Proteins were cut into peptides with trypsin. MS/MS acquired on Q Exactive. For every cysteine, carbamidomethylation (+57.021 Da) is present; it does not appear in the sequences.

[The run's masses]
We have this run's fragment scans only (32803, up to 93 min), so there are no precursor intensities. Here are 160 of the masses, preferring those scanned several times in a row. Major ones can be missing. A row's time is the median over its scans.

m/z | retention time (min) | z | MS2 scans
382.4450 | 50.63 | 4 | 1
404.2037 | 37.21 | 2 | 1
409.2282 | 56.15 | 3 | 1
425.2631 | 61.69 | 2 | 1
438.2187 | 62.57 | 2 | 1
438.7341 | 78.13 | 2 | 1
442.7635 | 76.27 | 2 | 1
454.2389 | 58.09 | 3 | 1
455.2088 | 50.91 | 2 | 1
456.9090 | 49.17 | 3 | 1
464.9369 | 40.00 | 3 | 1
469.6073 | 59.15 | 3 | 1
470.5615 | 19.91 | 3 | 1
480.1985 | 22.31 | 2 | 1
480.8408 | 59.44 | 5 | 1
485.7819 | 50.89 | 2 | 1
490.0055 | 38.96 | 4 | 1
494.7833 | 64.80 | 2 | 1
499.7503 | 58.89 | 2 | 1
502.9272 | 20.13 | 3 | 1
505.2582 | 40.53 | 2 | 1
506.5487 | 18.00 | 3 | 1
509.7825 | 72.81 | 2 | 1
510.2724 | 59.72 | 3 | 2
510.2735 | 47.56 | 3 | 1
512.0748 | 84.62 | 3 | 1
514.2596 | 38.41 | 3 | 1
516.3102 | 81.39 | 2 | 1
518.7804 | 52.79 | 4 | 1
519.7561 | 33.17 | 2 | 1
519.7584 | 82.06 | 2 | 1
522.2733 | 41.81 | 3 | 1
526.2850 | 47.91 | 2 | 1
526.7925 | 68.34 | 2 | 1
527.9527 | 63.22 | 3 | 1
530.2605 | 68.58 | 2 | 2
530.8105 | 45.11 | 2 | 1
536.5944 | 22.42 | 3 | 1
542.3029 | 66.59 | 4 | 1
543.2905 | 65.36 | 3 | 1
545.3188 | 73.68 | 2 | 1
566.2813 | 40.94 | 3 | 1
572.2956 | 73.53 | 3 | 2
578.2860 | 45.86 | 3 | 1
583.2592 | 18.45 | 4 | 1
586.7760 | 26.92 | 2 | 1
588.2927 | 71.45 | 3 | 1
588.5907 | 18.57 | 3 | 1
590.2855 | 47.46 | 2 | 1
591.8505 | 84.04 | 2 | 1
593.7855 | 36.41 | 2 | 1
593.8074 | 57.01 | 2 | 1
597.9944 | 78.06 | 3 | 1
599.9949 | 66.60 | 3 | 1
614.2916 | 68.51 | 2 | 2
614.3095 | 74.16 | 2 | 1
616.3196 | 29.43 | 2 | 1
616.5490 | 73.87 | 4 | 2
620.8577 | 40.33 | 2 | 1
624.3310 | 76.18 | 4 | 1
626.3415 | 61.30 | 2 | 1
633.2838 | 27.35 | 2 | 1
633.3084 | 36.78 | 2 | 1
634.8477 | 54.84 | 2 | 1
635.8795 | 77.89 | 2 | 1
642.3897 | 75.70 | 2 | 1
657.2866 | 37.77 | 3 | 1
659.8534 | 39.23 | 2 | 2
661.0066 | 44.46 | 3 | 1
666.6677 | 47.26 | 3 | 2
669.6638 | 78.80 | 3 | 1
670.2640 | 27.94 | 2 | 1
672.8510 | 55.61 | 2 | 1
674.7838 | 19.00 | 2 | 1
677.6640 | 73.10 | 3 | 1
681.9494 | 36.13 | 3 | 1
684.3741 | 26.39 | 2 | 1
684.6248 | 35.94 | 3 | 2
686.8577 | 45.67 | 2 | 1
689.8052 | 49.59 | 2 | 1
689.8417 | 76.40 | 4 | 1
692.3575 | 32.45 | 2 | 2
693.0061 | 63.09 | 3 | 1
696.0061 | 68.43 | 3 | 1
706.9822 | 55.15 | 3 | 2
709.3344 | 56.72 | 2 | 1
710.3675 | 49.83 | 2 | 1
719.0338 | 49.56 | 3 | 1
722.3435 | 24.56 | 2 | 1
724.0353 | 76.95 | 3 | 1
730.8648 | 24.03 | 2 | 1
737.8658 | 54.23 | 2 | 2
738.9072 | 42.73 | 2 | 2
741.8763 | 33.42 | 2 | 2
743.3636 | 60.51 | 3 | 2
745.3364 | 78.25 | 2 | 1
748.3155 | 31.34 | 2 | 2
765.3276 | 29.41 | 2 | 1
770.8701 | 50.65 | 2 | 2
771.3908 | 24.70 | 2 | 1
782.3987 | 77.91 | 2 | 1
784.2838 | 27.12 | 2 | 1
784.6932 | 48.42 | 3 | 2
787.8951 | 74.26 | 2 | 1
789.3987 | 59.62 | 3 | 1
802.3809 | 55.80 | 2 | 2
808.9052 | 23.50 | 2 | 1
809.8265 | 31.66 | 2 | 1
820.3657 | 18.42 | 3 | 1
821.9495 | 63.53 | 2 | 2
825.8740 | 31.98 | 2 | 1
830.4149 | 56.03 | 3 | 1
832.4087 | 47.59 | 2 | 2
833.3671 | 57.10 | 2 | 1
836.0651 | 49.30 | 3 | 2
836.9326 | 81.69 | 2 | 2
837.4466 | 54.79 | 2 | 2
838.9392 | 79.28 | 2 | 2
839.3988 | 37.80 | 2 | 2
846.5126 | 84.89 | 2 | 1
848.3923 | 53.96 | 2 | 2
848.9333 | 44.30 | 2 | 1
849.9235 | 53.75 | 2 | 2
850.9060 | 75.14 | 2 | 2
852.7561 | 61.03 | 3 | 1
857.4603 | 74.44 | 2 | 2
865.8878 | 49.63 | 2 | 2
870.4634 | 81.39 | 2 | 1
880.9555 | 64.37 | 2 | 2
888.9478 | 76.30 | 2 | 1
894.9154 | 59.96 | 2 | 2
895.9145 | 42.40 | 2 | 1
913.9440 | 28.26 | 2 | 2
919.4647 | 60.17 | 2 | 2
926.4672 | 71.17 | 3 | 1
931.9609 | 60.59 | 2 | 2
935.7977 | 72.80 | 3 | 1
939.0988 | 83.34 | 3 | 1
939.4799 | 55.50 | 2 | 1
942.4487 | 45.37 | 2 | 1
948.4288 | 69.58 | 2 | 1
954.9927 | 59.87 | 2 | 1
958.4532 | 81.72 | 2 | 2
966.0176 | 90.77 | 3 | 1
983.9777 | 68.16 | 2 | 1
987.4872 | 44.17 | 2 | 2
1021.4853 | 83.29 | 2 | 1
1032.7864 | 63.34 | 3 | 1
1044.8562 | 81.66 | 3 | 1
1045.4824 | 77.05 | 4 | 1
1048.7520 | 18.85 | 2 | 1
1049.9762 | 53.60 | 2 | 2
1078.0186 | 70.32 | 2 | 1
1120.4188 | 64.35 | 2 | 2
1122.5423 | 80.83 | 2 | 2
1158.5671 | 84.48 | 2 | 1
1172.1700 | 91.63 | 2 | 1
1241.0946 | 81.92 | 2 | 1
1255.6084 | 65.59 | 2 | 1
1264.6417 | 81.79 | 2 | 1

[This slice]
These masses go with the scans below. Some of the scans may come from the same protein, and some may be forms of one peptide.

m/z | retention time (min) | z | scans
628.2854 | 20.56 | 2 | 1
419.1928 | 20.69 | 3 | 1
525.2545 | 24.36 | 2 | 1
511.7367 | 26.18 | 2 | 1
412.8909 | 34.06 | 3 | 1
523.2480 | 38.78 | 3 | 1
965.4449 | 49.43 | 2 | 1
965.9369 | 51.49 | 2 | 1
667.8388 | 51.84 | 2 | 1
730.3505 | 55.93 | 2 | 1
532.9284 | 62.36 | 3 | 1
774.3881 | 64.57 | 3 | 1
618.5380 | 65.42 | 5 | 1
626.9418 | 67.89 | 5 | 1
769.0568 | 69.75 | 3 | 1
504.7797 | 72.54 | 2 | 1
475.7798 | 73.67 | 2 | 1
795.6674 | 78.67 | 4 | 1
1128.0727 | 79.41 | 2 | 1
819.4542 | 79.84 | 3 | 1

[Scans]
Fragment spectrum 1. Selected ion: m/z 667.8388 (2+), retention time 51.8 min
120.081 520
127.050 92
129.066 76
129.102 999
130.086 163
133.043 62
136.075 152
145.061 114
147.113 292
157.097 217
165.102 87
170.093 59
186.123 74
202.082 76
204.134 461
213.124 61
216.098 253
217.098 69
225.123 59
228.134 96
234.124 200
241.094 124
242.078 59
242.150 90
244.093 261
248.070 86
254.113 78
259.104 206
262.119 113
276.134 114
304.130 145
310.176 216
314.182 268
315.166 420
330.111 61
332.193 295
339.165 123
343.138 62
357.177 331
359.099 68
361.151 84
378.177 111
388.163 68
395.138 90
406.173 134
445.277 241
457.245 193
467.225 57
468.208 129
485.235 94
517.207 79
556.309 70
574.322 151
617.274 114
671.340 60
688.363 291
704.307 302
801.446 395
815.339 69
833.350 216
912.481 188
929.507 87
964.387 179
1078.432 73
Peak labels: y1 147.113; y2 204.134; y3 332.193; y4 445.277; y5 574.322; y6 688.363; y7 801.446; y8 929.507; b2 145.061; b3 259.104; b4 406.173; y1-H2O 129.102; y1-NH3 130.086; y2-H2O 186.123; y3-H2O 314.182; y3-NH3 315.166; y5-H2O 556.309; y6-NH3 671.340; y8-NH3 912.481; b2-H2O 127.050; b3-H2O 241.094; b3-NH3 242.078; b4-H2O 388.163; b5-NH3 517.207; a4 378.177; internal SN 202.082; internal NE-CO 216.098; internal LN 228.134; internal NF-CO 234.124; internal QL 242.150; internal NE 244.093; internal NF 262.119; internal FQ 276.134; internal LNE-H2O 339.165; internal LNE 357.177; internal QLNE 485.235; immonium F 120.081
Proposed peptide: GSNFQLNELQGK
Certainty: very high
Other contenders: none
Further peaks fit a co-eluting peptide: GVTNMESCFYK/2 at m/z 668.29, with b2 157.097; y2 310.176; y3 457.245; y4 617.274; y5 704.307; y6 833.350; y7 964.387; y8 1078.432

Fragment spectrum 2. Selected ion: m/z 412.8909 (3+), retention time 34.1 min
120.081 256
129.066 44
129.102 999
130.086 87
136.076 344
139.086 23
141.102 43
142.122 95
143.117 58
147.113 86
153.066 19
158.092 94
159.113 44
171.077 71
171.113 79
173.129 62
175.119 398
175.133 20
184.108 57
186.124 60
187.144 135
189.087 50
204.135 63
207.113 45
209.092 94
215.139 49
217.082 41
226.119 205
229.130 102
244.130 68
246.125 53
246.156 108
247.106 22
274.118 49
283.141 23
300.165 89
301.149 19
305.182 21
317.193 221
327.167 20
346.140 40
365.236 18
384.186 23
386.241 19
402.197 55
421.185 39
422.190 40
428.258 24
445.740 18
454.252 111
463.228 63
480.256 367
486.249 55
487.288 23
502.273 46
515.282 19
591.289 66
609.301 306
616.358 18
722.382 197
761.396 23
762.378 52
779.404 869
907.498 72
Peak labels: y1 175.119; y2 246.156; y3 317.193; y4 480.256; y5 609.301; y6 722.382; y7 779.404; y8 907.498; y8++ 454.252; b2 215.139; b5 515.282; y1-NH3 158.092; y2-NH3 229.130; y3-NH3 300.165; y4-NH3 463.228; y5-H2O 591.289; y7-H2O 761.396; y7-NH3 762.378; y8-NH3++ 445.740; a2 187.144; a5 487.288; internal GL-CO 143.117; internal GL 171.113; internal KG 186.124; internal TD-CO 189.087; internal TD 217.082; internal DK 244.130; internal DKG 301.149; internal TDKG 402.197; immonium Y 136.076
Proposed peptide: ITDKGLEYAAR
Certainty: very high
Other contenders: none

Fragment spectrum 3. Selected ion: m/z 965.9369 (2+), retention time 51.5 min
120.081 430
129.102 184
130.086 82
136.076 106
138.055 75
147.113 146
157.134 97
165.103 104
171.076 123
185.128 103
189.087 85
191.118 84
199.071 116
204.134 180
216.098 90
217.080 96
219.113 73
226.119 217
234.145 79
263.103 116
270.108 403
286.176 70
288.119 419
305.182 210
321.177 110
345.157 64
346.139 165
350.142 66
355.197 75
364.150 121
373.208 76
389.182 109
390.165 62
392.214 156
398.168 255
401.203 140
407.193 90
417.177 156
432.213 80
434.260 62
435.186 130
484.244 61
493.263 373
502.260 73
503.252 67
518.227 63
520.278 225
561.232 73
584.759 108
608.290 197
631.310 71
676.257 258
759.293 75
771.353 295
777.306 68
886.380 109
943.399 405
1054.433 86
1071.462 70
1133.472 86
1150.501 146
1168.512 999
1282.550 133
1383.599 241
Peak labels: y1 147.113; y2 204.134; y3 305.182; y4 392.214; y5 493.263; y6 608.290; y7 771.353; y8 886.380; y9 943.399; y10 1071.462; y11 1168.512; y11++ 584.759; y12 1282.550; y13 1383.599; b2 263.103; b3 364.150; b4 435.186; y1-H2O 129.102; y1-NH3 130.086; y10-NH3 1054.433; y11-H2O 1150.501; b3-H2O 346.139; b4-H2O 417.177; b6-H2O 631.310; a4 407.193; internal AI-CO 157.134; internal TS-H2O 171.076; internal AI 185.128; internal TS 189.087; internal N[+0.9840]T-H2O 199.071; internal TN 216.098; internal N[+0.9840]T 217.080; internal PQ 226.119; internal N[+0.9840]TA-H2O 270.108; internal TAI 286.176; internal N[+0.9840]TA 288.119; internal PQGD 398.168; internal N[+0.9840]TAI 401.203; internal PQGDY 561.232; internal PQGDYD 676.257; immonium F 120.081; immonium Y 136.076
Proposed peptide: FN[+0.9840]TAITNPQGDYDTSTGK
Certainty: very high
Other contenders: none

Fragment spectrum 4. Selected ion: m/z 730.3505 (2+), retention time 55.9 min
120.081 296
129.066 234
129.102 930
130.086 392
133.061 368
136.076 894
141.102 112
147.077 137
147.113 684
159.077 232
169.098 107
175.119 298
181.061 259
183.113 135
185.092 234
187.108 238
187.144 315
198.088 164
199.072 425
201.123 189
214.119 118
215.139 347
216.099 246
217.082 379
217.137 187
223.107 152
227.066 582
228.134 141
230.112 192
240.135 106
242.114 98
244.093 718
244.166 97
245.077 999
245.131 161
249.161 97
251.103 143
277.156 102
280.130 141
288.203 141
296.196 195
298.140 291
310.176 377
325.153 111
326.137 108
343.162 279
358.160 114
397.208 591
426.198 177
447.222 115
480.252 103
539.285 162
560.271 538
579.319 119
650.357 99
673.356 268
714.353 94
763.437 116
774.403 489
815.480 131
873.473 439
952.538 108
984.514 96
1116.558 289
Peak labels: y1 147.113; y2 310.176; y3 397.208; y4 560.271; y5 673.356; y6 774.403; y7 873.473; y9 1116.558; b2 245.077; y1-H2O 129.102; y1-NH3 130.086; b2-H2O 227.066; b3-H2O 326.137; a2 217.082; internal VT-H2O 183.113; internal TL-CO 187.144; internal VT 201.123; internal TL 215.139; internal DQ-CO 216.099; internal YS-CO 223.107; internal QV 228.134; internal DQ 244.093; internal LY-CO 249.161; internal YS 251.103; internal LY 277.156; internal VDQ 343.162; immonium Y 136.076
Proposed peptide: EDVDQVTLYSYK
Certainty: very high
Other contenders: none

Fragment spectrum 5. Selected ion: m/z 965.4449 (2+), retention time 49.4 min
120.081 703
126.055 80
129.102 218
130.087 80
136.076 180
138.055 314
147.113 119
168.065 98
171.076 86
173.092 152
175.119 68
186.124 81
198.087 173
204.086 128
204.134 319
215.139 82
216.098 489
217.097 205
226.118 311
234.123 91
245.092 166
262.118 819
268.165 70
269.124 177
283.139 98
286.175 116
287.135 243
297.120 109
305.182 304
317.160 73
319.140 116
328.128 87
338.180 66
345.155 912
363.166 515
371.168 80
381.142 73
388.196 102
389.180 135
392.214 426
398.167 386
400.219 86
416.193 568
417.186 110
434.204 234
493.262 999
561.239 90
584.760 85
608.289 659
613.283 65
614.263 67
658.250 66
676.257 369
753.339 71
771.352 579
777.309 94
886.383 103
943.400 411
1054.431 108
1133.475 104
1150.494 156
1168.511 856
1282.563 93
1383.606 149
Relative to scan 3, this peptide measures about 0.98 Da lighter. The peaks in common include scan 3's y6, y7, y8, y9, y11, y11++, y12 and y13. Shifted by that mass: scan 3's b2 to 262.118, b3 to 363.166, b4 to 434.204.
Peak labels: y1 147.113; y2 204.134; y3 305.182; y4 392.214; y5 493.262; y6 608.289; y7 771.352; y8 886.383; y9 943.400; y11 1168.511; y11++ 584.760; y12 1282.563; y13 1383.606; b2 262.118; b3 363.166; b4 434.204; y1-H2O 129.102; y1-NH3 130.087; y2-H2O 186.124; y7-H2O 753.339; y10-NH3 1054.431; y11-H2O 1150.494; b2-NH3 245.092; b3-H2O 345.155; b4-H2O 416.193; a2 234.123; internal TA 173.092; internal NT-H2O 198.087; internal IT 215.139; internal NT 216.098; internal PQ 226.118; internal TAI-H2O 268.165; internal NTA-H2O 269.124; internal PQG 283.139; internal TAI 286.175; internal NTA 287.135; internal PQGD 398.167; internal NTAI 400.219; internal PQGDYD 676.257; immonium F 120.081; immonium Y 136.076
Proposed peptide: FNTAITNPQGDYDTSTGK
Certainty: very high
Other contenders: none

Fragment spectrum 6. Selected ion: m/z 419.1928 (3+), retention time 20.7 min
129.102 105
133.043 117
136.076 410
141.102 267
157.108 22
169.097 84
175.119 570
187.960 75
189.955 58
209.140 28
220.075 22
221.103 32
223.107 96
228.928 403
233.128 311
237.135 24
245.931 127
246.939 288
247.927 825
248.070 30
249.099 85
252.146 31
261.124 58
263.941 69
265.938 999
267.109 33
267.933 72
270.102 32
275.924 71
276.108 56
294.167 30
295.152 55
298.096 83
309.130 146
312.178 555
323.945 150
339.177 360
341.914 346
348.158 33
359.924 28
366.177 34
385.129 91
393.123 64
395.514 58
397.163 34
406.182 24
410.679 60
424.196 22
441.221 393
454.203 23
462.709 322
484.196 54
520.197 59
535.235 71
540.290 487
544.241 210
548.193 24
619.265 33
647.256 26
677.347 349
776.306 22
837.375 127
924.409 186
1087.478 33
Peak labels: y1 175.119; y2 312.178; y3 441.221; y4 540.290; y5 677.347; y5++ 339.177; y6 837.375; y7 924.409; y7++ 462.709; y8 1087.478; y8++ 544.241; y9+++ 395.514; b2 169.097; y1-H2O 157.108; y2-H2O 294.167; y2-NH3 295.152; y3-NH3 424.196; y6-NH3++ 410.679; y8-H2O++ 535.235; a2 141.102; internal HV-CO 209.140; internal SC-CO 220.075; internal PY-CO 233.128; internal HV 237.135; internal SC 248.070; internal EH-H2O 249.099; internal PY 261.124; internal EH 267.109; internal CH-CO 270.102; internal CH 298.096; internal PYS 348.158; internal HVE 366.177; internal SCH 385.129; internal CHV 397.163; internal SCHV 484.196; internal YSCH 548.193; immonium C(cam) 133.043; immonium Y 136.076
Proposed peptide: APYSCHVEHR
Certainty: very high
Other contenders: none

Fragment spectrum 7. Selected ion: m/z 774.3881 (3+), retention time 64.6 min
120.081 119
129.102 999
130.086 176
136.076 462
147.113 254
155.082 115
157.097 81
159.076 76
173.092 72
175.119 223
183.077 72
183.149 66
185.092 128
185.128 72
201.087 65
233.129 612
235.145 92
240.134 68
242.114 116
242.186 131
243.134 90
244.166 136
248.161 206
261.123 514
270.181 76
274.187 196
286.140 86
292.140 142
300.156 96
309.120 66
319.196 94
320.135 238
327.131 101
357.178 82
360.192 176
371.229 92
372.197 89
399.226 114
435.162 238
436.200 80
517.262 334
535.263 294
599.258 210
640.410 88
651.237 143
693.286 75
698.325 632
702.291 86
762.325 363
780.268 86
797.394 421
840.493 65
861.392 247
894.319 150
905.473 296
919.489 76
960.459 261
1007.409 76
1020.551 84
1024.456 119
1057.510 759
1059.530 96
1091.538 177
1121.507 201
Peak labels: y1 175.119; y3 436.200; y4 599.258; y5 762.325; y6 861.392; y7 1024.456; y8 1121.507; b2 242.186; b6 640.410; b8 840.493; y3-CH4SO 372.197; y4-CH4SO 535.263; y5-CH4SO 698.325; y6-CH4SO 797.394; y7-CH4SO 960.459; y8-CH4SO 1057.510; immonium Y 136.076
Proposed peptide: IKLEGVEASATTPYVYYNM[+15.9949]R
Certainty: very high
Other contenders: none

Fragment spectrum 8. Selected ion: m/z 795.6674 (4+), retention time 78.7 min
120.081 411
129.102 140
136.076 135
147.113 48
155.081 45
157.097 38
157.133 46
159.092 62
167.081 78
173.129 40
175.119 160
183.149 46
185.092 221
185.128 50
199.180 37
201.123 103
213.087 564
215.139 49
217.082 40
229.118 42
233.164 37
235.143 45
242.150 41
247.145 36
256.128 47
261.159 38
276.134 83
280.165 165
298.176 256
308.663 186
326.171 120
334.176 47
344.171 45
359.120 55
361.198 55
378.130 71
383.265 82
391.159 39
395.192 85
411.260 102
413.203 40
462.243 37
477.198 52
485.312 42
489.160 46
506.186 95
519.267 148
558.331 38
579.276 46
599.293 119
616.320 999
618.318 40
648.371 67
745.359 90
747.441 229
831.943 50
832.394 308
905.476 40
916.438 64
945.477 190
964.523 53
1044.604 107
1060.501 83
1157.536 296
Peak labels: y1 175.119; y2 361.198; y3 462.243; y4 519.267; y5 616.320; y5++ 308.663; y6 745.359; y7 832.394; y8 945.477; y9 1060.501; y10++ 579.276; b2++ 129.102; b4 485.312; b5 648.371; b6 747.441; b9 1044.604; b14++ 831.943; b15++ 905.476; y2-NH3 344.171; y5-NH3 599.293; internal PG 155.081; internal PS-CO 157.097; internal PS-H2O 167.081; internal SL-CO 173.129; internal PS 185.092; internal SL 201.123; internal PD 213.087; internal SE 217.082; internal EV 229.118; internal IF-CO 233.164; internal FV 247.145; internal PGT 256.128; internal IF 261.159; internal FQ 276.134; internal PSL-H2O 280.165; internal PSL 298.176; internal IPD 326.171; internal QDD 359.120; internal DDF 378.130; internal FQD 391.159; internal PSLI 411.260; internal PDIS 413.203; internal DDFV 477.198; internal FQDD 506.186; internal PSLIF 558.331; immonium F 120.081; immonium Y 136.076; immonium W 159.092
Proposed peptide: KKEVYVPSLIFQDDFVIPDISEPGTWR via the M+1 peak
Certainty: very high
Other contenders: none

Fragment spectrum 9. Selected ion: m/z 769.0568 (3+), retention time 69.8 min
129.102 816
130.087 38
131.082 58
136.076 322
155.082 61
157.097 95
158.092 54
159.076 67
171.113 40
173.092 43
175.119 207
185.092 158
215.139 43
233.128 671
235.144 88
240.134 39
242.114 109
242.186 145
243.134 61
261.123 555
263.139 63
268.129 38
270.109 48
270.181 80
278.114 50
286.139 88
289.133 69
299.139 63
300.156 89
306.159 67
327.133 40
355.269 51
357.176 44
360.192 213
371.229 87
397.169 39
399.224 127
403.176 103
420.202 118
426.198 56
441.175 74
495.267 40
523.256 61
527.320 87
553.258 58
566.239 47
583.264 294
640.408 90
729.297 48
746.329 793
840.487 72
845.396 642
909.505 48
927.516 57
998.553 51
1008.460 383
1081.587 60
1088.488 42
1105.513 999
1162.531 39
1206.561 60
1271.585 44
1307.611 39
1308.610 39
Compared with scan 7, this peptide measures about 15.99 Da lighter. The peaks in common include scan 7's b2, b6, b8 and y1. Shifted by that mass: scan 7's y3 to 420.202, y4 to 583.264, y5 to 746.329, y6 to 845.396, y7 to 1008.460.
Peak labels: y1 175.119; y2 306.159; y3 420.202; y4 583.264; y5 746.329; y6 845.396; y7 1008.460; y8 1105.513; y8++ 553.258; y9 1206.561; y10 1307.611; b2 242.186; b3 355.269; b6 640.408; b8 840.487; b9 927.516; b10 998.553; y1-NH3 158.092; y2-NH3 289.133; y3-NH3 403.176; y4-NH3 566.239; y5-NH3 729.297; y8-NH3 1088.488; b9-H2O 909.505; b11-H2O 1081.587; internal GV-CO 129.102; internal AS-CO 131.082; internal AT-H2O 155.082; internal GV 157.097; internal AS 159.076; internal AT 173.092; internal LE-CO 215.139; internal PY-CO 233.128; internal YV-CO 235.144; internal LE 243.134; internal PY 261.123; internal YV 263.139; internal EGV-H2O 268.129; internal YN 278.114; internal EGV 286.139; internal YY-CO 299.139; internal LEG 300.156; internal YY 327.133; internal GVEA 357.176; internal PYV 360.192; internal KLE 371.229; internal LEGV 399.224; internal YYN 441.175; internal PYVY 523.256; immonium Y 136.076; y10 13C 1308.610
Proposed peptide: IKLEGVEASATTPYVYYNMR
Certainty: very high
Other contenders: none

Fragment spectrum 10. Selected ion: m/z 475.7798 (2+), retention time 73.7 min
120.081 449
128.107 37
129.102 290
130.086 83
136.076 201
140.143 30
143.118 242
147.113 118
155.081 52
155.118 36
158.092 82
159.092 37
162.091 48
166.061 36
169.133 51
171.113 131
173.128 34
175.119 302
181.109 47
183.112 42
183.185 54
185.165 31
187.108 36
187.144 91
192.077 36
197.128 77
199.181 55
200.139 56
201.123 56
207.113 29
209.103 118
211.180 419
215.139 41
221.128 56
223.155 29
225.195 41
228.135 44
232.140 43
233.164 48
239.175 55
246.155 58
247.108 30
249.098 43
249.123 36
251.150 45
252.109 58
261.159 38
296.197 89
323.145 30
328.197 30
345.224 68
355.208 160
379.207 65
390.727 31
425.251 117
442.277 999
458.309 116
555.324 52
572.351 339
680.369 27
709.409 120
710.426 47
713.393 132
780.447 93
Peak labels: y1 175.119; y2 232.140; y3 345.224; y4 458.309; y1-NH3 158.092; y3-NH3 328.197; b2-NH3 249.098
Proposed peptide: HQVQLLGR
Certainty: moderate
Other contenders: none

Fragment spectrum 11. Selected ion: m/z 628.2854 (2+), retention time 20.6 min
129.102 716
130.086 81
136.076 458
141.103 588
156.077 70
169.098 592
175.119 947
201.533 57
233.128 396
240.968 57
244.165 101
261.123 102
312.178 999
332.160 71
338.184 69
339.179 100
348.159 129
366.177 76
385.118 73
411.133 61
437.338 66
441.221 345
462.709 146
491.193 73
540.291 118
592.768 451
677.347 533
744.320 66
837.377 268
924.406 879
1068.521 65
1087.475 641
The same neutral mass as scan 6, at another charge and at about the same time. Recurring here: that scan's y3, y4, y5, y5++, y6, y7, y7++ and y8.
Peak labels: y1 175.119; y2 312.178; y3 441.221; y4 540.291; y5 677.347; y5++ 339.179; y6 837.377; y7 924.406; y7++ 462.709; y8 1087.475; y9++ 592.768; b2 169.098; b3 332.160; a2 141.103; internal PY-CO 233.128; internal PY 261.123; internal HVE 366.177; internal YSC 411.133; immonium Y 136.076
Proposed peptide: APYSCHVEHR
Certainty: very high
Other contenders: none

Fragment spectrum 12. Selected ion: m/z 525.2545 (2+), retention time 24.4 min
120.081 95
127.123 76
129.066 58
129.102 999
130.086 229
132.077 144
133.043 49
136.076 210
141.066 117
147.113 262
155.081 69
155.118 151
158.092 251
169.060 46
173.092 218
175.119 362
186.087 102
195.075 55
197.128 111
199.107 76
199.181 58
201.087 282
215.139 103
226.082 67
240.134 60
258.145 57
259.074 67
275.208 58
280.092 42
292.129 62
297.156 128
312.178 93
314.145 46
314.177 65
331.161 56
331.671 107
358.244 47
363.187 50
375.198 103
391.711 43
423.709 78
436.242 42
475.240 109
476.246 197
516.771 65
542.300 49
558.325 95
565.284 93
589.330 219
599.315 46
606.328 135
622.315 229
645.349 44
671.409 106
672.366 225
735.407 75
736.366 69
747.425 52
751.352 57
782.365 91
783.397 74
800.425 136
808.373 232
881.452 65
Peak labels: y1 175.119; y3 375.198; y4 476.246; y5 589.330; y6 736.366; b2 186.087; b3 314.145; y6-CH4SO 672.366; y7-CH4SO 800.425; y7-H2O++ 423.709; b2-NH3 169.060; a2 158.092
Proposed peptide: NAQM[+15.9949]LTAER
Certainty: very high
Other contenders: none

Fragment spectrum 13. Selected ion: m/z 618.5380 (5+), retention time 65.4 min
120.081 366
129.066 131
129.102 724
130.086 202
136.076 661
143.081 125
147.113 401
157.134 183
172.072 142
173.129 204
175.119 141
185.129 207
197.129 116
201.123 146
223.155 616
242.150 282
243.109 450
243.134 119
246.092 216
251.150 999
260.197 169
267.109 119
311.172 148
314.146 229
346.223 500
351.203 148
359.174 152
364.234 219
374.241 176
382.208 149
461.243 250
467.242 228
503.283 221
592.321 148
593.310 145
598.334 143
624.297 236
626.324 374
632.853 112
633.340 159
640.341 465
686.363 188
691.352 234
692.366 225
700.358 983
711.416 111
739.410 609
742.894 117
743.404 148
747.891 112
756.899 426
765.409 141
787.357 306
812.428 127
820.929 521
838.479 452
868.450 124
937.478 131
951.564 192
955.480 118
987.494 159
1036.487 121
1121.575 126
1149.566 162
Peak labels: y1 147.113; y2 260.197; y3 374.241; y4 503.283; y5 640.341; y6 739.410; y7 838.479; y8 951.564; y12++ 632.853; b2 251.150; b3 364.234; b10++ 592.321; b12++ 700.358; b12+++ 467.242; b13++ 756.899; b14++ 820.929; y1-H2O 129.102; y1-NH3 130.086; b3-H2O 346.223; b12-H2O++ 691.352; b13-H2O++ 747.891; a2 223.155; internal AG 129.066; internal AA 143.081; internal LA-CO 157.134; internal GN 172.072; internal TV-CO 173.129; internal LA 185.129; internal TV 201.123; internal LQ 242.150; internal AGN 243.109; internal EL 243.134; internal HE 267.109; internal AAGN 314.146
Proposed peptide: HLLHTVNRPDSELQLAAGNALVVHENLK
Certainty: very high
Other contenders: none

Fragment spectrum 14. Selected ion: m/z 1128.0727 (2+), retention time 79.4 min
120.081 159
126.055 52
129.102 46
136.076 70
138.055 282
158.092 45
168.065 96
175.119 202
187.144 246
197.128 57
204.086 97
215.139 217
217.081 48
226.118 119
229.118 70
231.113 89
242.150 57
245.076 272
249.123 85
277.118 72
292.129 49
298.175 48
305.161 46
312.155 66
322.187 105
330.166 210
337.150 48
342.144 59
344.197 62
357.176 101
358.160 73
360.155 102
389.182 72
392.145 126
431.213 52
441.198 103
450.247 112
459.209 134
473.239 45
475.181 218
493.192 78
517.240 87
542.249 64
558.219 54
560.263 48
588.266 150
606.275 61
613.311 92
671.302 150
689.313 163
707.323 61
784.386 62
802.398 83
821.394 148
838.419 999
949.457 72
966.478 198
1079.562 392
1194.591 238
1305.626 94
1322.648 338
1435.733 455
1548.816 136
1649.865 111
Peak labels: y1 175.119; y2 322.187; y3 450.247; y4 613.311; y6 838.419; y7 966.478; y8 1079.562; y9 1194.591; y10 1322.648; y11 1435.733; y12 1548.816; y13 1649.865; b2 215.139; b3 330.166; b4 459.209; b5 606.275; b6 707.323; y1-NH3 158.092; y2-NH3 305.161; y6-NH3 821.394; y7-NH3 949.457; y10-NH3 1305.626; b2-H2O 197.128; b3-H2O 312.155; b4-H2O 441.198; b5-H2O 588.266; b6-H2O 689.313; b7-H2O 802.398; a2 187.144; a4 431.213; internal DE-CO 217.081; internal QP 226.118; internal LD 229.118; internal FT-H2O 231.113; internal IQ 242.150; internal DE 245.076; internal FT 249.123; internal EF 277.118; internal QY 292.129; internal IQD 357.176; internal LDE 358.160; internal PQY 389.182; internal DEF 392.145; internal DEFT 493.192; internal QPQY 517.240; immonium F 120.081; immonium Y 136.076
Proposed peptide: TLDEFTIIQDLQPQYQFR
Certainty: very high
Other contenders: none

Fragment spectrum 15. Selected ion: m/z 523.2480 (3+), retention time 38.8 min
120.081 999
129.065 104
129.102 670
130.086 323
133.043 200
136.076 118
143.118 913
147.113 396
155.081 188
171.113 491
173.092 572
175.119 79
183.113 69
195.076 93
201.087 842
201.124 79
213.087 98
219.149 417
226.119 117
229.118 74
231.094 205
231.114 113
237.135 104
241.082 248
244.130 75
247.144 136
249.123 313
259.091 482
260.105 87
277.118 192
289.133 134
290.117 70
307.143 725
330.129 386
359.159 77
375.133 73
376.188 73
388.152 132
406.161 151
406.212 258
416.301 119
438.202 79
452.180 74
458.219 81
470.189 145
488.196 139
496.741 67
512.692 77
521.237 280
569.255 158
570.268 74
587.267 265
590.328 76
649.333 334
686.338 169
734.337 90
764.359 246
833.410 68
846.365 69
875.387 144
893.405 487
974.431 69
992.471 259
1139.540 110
Peak labels: y1 147.113; y2 307.143; y3 406.212; y4 521.237; y5 649.333; y6 764.359; y7 893.405; y8 992.471; y8++ 496.741; y9 1139.540; y9++ 570.268; b2 171.113; y1-H2O 129.102; y1-NH3 130.086; y2-H2O 289.133; y2-NH3 290.117; y7-H2O 875.387; y7-H2O++ 438.202; a2 143.118; internal AE-CO 173.092; internal AE 201.087; internal VE-CO 201.124; internal FV-CO 219.149; internal VE 229.118; internal EE-H2O 241.082; internal DK 244.130; internal FV 247.144; internal EF-CO 249.123; internal EE 259.091; internal VC 260.105; internal EF 277.118; internal AEE 330.129; internal DKD 359.159; internal DVC 375.133; internal EFV 376.188; internal EEF-H2O 388.152; internal EEF 406.161; internal EDKD 488.196; immonium F 120.081; immonium C(cam) 133.043
Proposed peptide: VAEEFVEDKDVCK
Certainty: very high
Other contenders: none

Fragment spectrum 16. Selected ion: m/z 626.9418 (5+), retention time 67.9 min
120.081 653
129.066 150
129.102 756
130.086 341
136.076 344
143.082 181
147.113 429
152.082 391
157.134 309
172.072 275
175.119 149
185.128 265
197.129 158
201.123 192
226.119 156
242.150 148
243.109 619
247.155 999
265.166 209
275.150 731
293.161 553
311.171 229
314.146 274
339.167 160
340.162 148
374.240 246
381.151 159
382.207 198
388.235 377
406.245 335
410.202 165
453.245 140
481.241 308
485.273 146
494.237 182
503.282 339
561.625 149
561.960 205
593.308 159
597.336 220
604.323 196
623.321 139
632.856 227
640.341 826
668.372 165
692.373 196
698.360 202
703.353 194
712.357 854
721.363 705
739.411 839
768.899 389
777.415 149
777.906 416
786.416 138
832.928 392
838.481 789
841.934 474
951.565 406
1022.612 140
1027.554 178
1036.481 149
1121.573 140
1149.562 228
Relative to scan 13, this peptide measures about 42.02 Da heavier. Recurring here: that scan's y1, y3, y4, y5, y6, y7, y8 and y12++. Moved by the same mass, divided by the ion's charge: that scan's b2 to 293.161, b3 to 406.245, b12++ to 721.363, b12+++ to 481.241, b13++ to 777.906.
Peak labels: y1 147.113; y3 374.240; y4 503.282; y5 640.341; y6 739.411; y7 838.481; y8 951.565; y11++ 597.336; y12++ 632.856; y13++ 668.372; b2 293.161; b3 406.245; b12++ 721.363; b12+++ 481.241; b13++ 777.906; b14++ 841.934; b14+++ 561.625; y1-H2O 129.102; y1-NH3 130.086; y4-H2O 485.273; y5-NH3 623.321; b2-H2O 275.150; b3-H2O 388.235; b10-H2O++ 604.323; b12-H2O++ 712.357; b13-H2O++ 768.899; b14-H2O++ 832.928; a1 152.082; a2 265.166; internal AG 129.066; internal AA 143.082; internal LA-CO 157.134; internal GN 172.072; internal LA 185.128; internal TV 201.123; internal LQ 242.150; internal AGN 243.109; internal AAGN 314.146; internal HEN 381.151; internal HENL 494.237; b14+++ 13C 561.960
Proposed peptide: [+42.0106]-HLLHTVNRPDSELQLAAGNALVVHENLK
Certainty: high
Other contenders: none

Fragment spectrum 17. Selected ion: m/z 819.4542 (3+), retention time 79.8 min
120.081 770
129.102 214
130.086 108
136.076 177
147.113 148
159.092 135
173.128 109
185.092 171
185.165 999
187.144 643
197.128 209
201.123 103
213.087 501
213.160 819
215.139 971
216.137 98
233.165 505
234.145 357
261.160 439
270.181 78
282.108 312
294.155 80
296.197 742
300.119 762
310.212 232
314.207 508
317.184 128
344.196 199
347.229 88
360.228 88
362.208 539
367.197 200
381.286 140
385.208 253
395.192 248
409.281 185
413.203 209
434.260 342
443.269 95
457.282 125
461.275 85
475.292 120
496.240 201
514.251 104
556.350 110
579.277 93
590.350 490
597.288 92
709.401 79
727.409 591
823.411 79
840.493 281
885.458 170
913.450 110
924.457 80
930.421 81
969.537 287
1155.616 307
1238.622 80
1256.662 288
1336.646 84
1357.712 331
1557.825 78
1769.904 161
Peak labels: y1 147.113; y2 234.145; y3 347.229; y4 434.260; y6 590.350; y7 727.409; y8 840.493; y9 969.537; y10 1155.616; y11 1256.662; y12 1357.712; y14 1557.825; y16 1769.904; y16++ 885.458; b2 213.160; b3 314.207; y1-H2O 129.102; y1-NH3 130.086; y2-H2O 216.137; y7-H2O 709.401; b3-H2O 296.197; b4-H2O 409.281; b5-H2O 556.350; a2 185.165; internal SL-CO 173.128; internal PD-CO 185.092; internal LT-CO 187.144; internal LT-H2O 197.128; internal SL 201.123; internal PD 213.087; internal LT 215.139; internal LF-CO 233.165; internal LF 261.160; internal PDS-H2O 282.108; internal HGV 294.155; internal PDS 300.119; internal TLF-H2O 344.196; internal TLF 362.208; internal LPDS 413.203; internal LTLF 475.292; internal PDSLT 514.251; immonium F 120.081; immonium W 159.092
Proposed peptide: VLTLFLPDSLTTWEIHGVSLSK
Certainty: very high
Other contenders: none

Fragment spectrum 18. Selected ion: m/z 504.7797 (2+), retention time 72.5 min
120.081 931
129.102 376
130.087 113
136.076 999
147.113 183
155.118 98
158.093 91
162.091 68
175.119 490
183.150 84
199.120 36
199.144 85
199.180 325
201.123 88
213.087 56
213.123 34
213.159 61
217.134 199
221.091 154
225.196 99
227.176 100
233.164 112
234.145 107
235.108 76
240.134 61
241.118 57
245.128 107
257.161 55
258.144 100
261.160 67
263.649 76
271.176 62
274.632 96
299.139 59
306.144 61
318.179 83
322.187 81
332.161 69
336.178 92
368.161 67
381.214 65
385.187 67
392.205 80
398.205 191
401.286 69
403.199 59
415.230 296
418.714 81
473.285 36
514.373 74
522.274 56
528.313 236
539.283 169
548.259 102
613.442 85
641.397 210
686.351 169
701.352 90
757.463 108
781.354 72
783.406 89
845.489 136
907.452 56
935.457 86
Peak labels: y1 175.119; y2 318.179; y3 415.230; y4 528.313; y5 641.397; y7 845.489; b2 221.091; b3 368.161; y1-NH3 158.093; y3-NH3 398.205; internal LL-CO 199.180; internal PE[+14.0157]-CO 213.123; internal LL 227.176; internal FL-CO 233.164; internal PE[+14.0157] 241.118; internal FL 261.160; immonium F 120.081; immonium Y 136.076
Proposed peptide: YGFLLPE[+14.0157]R
Certainty: high
Other contenders: none

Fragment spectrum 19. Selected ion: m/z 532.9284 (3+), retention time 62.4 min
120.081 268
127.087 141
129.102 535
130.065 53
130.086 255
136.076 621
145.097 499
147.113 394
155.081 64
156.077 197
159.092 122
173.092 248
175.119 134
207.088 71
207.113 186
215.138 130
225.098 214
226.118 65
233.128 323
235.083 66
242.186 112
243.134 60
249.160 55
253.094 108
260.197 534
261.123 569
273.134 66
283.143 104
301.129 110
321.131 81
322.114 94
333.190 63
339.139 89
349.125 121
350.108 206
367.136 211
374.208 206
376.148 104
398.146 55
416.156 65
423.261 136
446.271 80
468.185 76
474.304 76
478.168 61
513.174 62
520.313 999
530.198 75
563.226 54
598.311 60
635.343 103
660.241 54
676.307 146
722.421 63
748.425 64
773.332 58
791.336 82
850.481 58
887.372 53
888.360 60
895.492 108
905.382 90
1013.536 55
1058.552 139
Peak labels: y1 147.113; y2 260.197; y3 423.261; y4 520.313; y5 635.343; y6 748.425; y7 895.492; y8 1058.552; y9++ 598.311; b2 173.092; y1-H2O 129.102; y1-NH3 130.086; y2-H2O 242.186; b2-H2O 155.081; a2 145.097; internal DH-CO 225.098; internal PY-CO 233.128; internal DH 253.094; internal PY 261.123; internal HY-CO 273.134; internal HY 301.129; internal NDH 367.136; internal PYL 374.208; internal DPY 376.148; internal DHY 416.156; internal TNDH 468.185; internal NDHY 530.198; internal DHYF 563.226; immonium F 120.081; immonium Y 136.076
Proposed peptide: ATNDHYFIDPYLK
Certainty: very high
Other contenders: none

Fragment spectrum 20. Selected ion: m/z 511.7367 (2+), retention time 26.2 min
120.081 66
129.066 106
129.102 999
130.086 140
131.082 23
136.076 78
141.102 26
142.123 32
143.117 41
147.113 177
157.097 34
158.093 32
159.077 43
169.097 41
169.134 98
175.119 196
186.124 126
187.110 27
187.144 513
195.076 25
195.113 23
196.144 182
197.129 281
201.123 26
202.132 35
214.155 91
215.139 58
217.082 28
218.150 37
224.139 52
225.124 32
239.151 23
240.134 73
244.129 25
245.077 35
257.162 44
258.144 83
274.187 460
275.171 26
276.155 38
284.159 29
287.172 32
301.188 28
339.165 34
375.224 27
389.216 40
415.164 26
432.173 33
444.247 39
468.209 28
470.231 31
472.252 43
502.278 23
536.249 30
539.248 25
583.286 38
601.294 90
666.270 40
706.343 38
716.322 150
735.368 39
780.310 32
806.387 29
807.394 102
Peak labels: y1 175.119; y2 274.187; y3 389.216; y4 536.249; y1-NH3 158.093; y2-NH3 257.162; y4-CH4SO 472.252; y5-CH4SO 601.294; y6-CH4SO 716.322; b2-H2O 224.139; b2-NH3 225.124; b3-H2O 339.165; b4-H2O 468.209; a2 214.155
Proposed peptide: QIDEM[+15.9949]DVR via the M+1 peak
Certainty: very high
Other contenders: none

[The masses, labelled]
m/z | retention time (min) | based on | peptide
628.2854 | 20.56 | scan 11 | APYSCHVEHR
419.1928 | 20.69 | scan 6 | APYSCHVEHR
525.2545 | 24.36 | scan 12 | NAQM[+15.9949]LTAER
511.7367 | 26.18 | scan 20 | QIDEM[+15.9949]DVR via the M+1 peak
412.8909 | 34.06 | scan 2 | ITDKGLEYAAR
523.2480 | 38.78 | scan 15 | VAEEFVEDKDVCK
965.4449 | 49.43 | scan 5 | FNTAITNPQGDYDTSTGK
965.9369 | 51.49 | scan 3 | FN[+0.9840]TAITNPQGDYDTSTGK
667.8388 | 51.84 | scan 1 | GSNFQLNELQGK
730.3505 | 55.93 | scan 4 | EDVDQVTLYSYK
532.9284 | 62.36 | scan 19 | ATNDHYFIDPYLK
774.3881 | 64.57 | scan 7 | IKLEGVEASATTPYVYYNM[+15.9949]R
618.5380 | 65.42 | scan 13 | HLLHTVNRPDSELQLAAGNALVVHENLK
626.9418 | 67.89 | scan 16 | [+42.0106]-HLLHTVNRPDSELQLAAGNALVVHENLK
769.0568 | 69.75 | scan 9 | IKLEGVEASATTPYVYYNMR
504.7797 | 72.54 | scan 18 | YGFLLPE[+14.0157]R
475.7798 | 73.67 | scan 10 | HQVQLLGR (uncertain)
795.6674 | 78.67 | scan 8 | KKEVYVPSLIFQDDFVIPDISEPGTWR via the M+1 peak
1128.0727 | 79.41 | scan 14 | TLDEFTIIQDLQPQYQFR
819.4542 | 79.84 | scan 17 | VLTLFLPDSLTTWEIHGVSLSK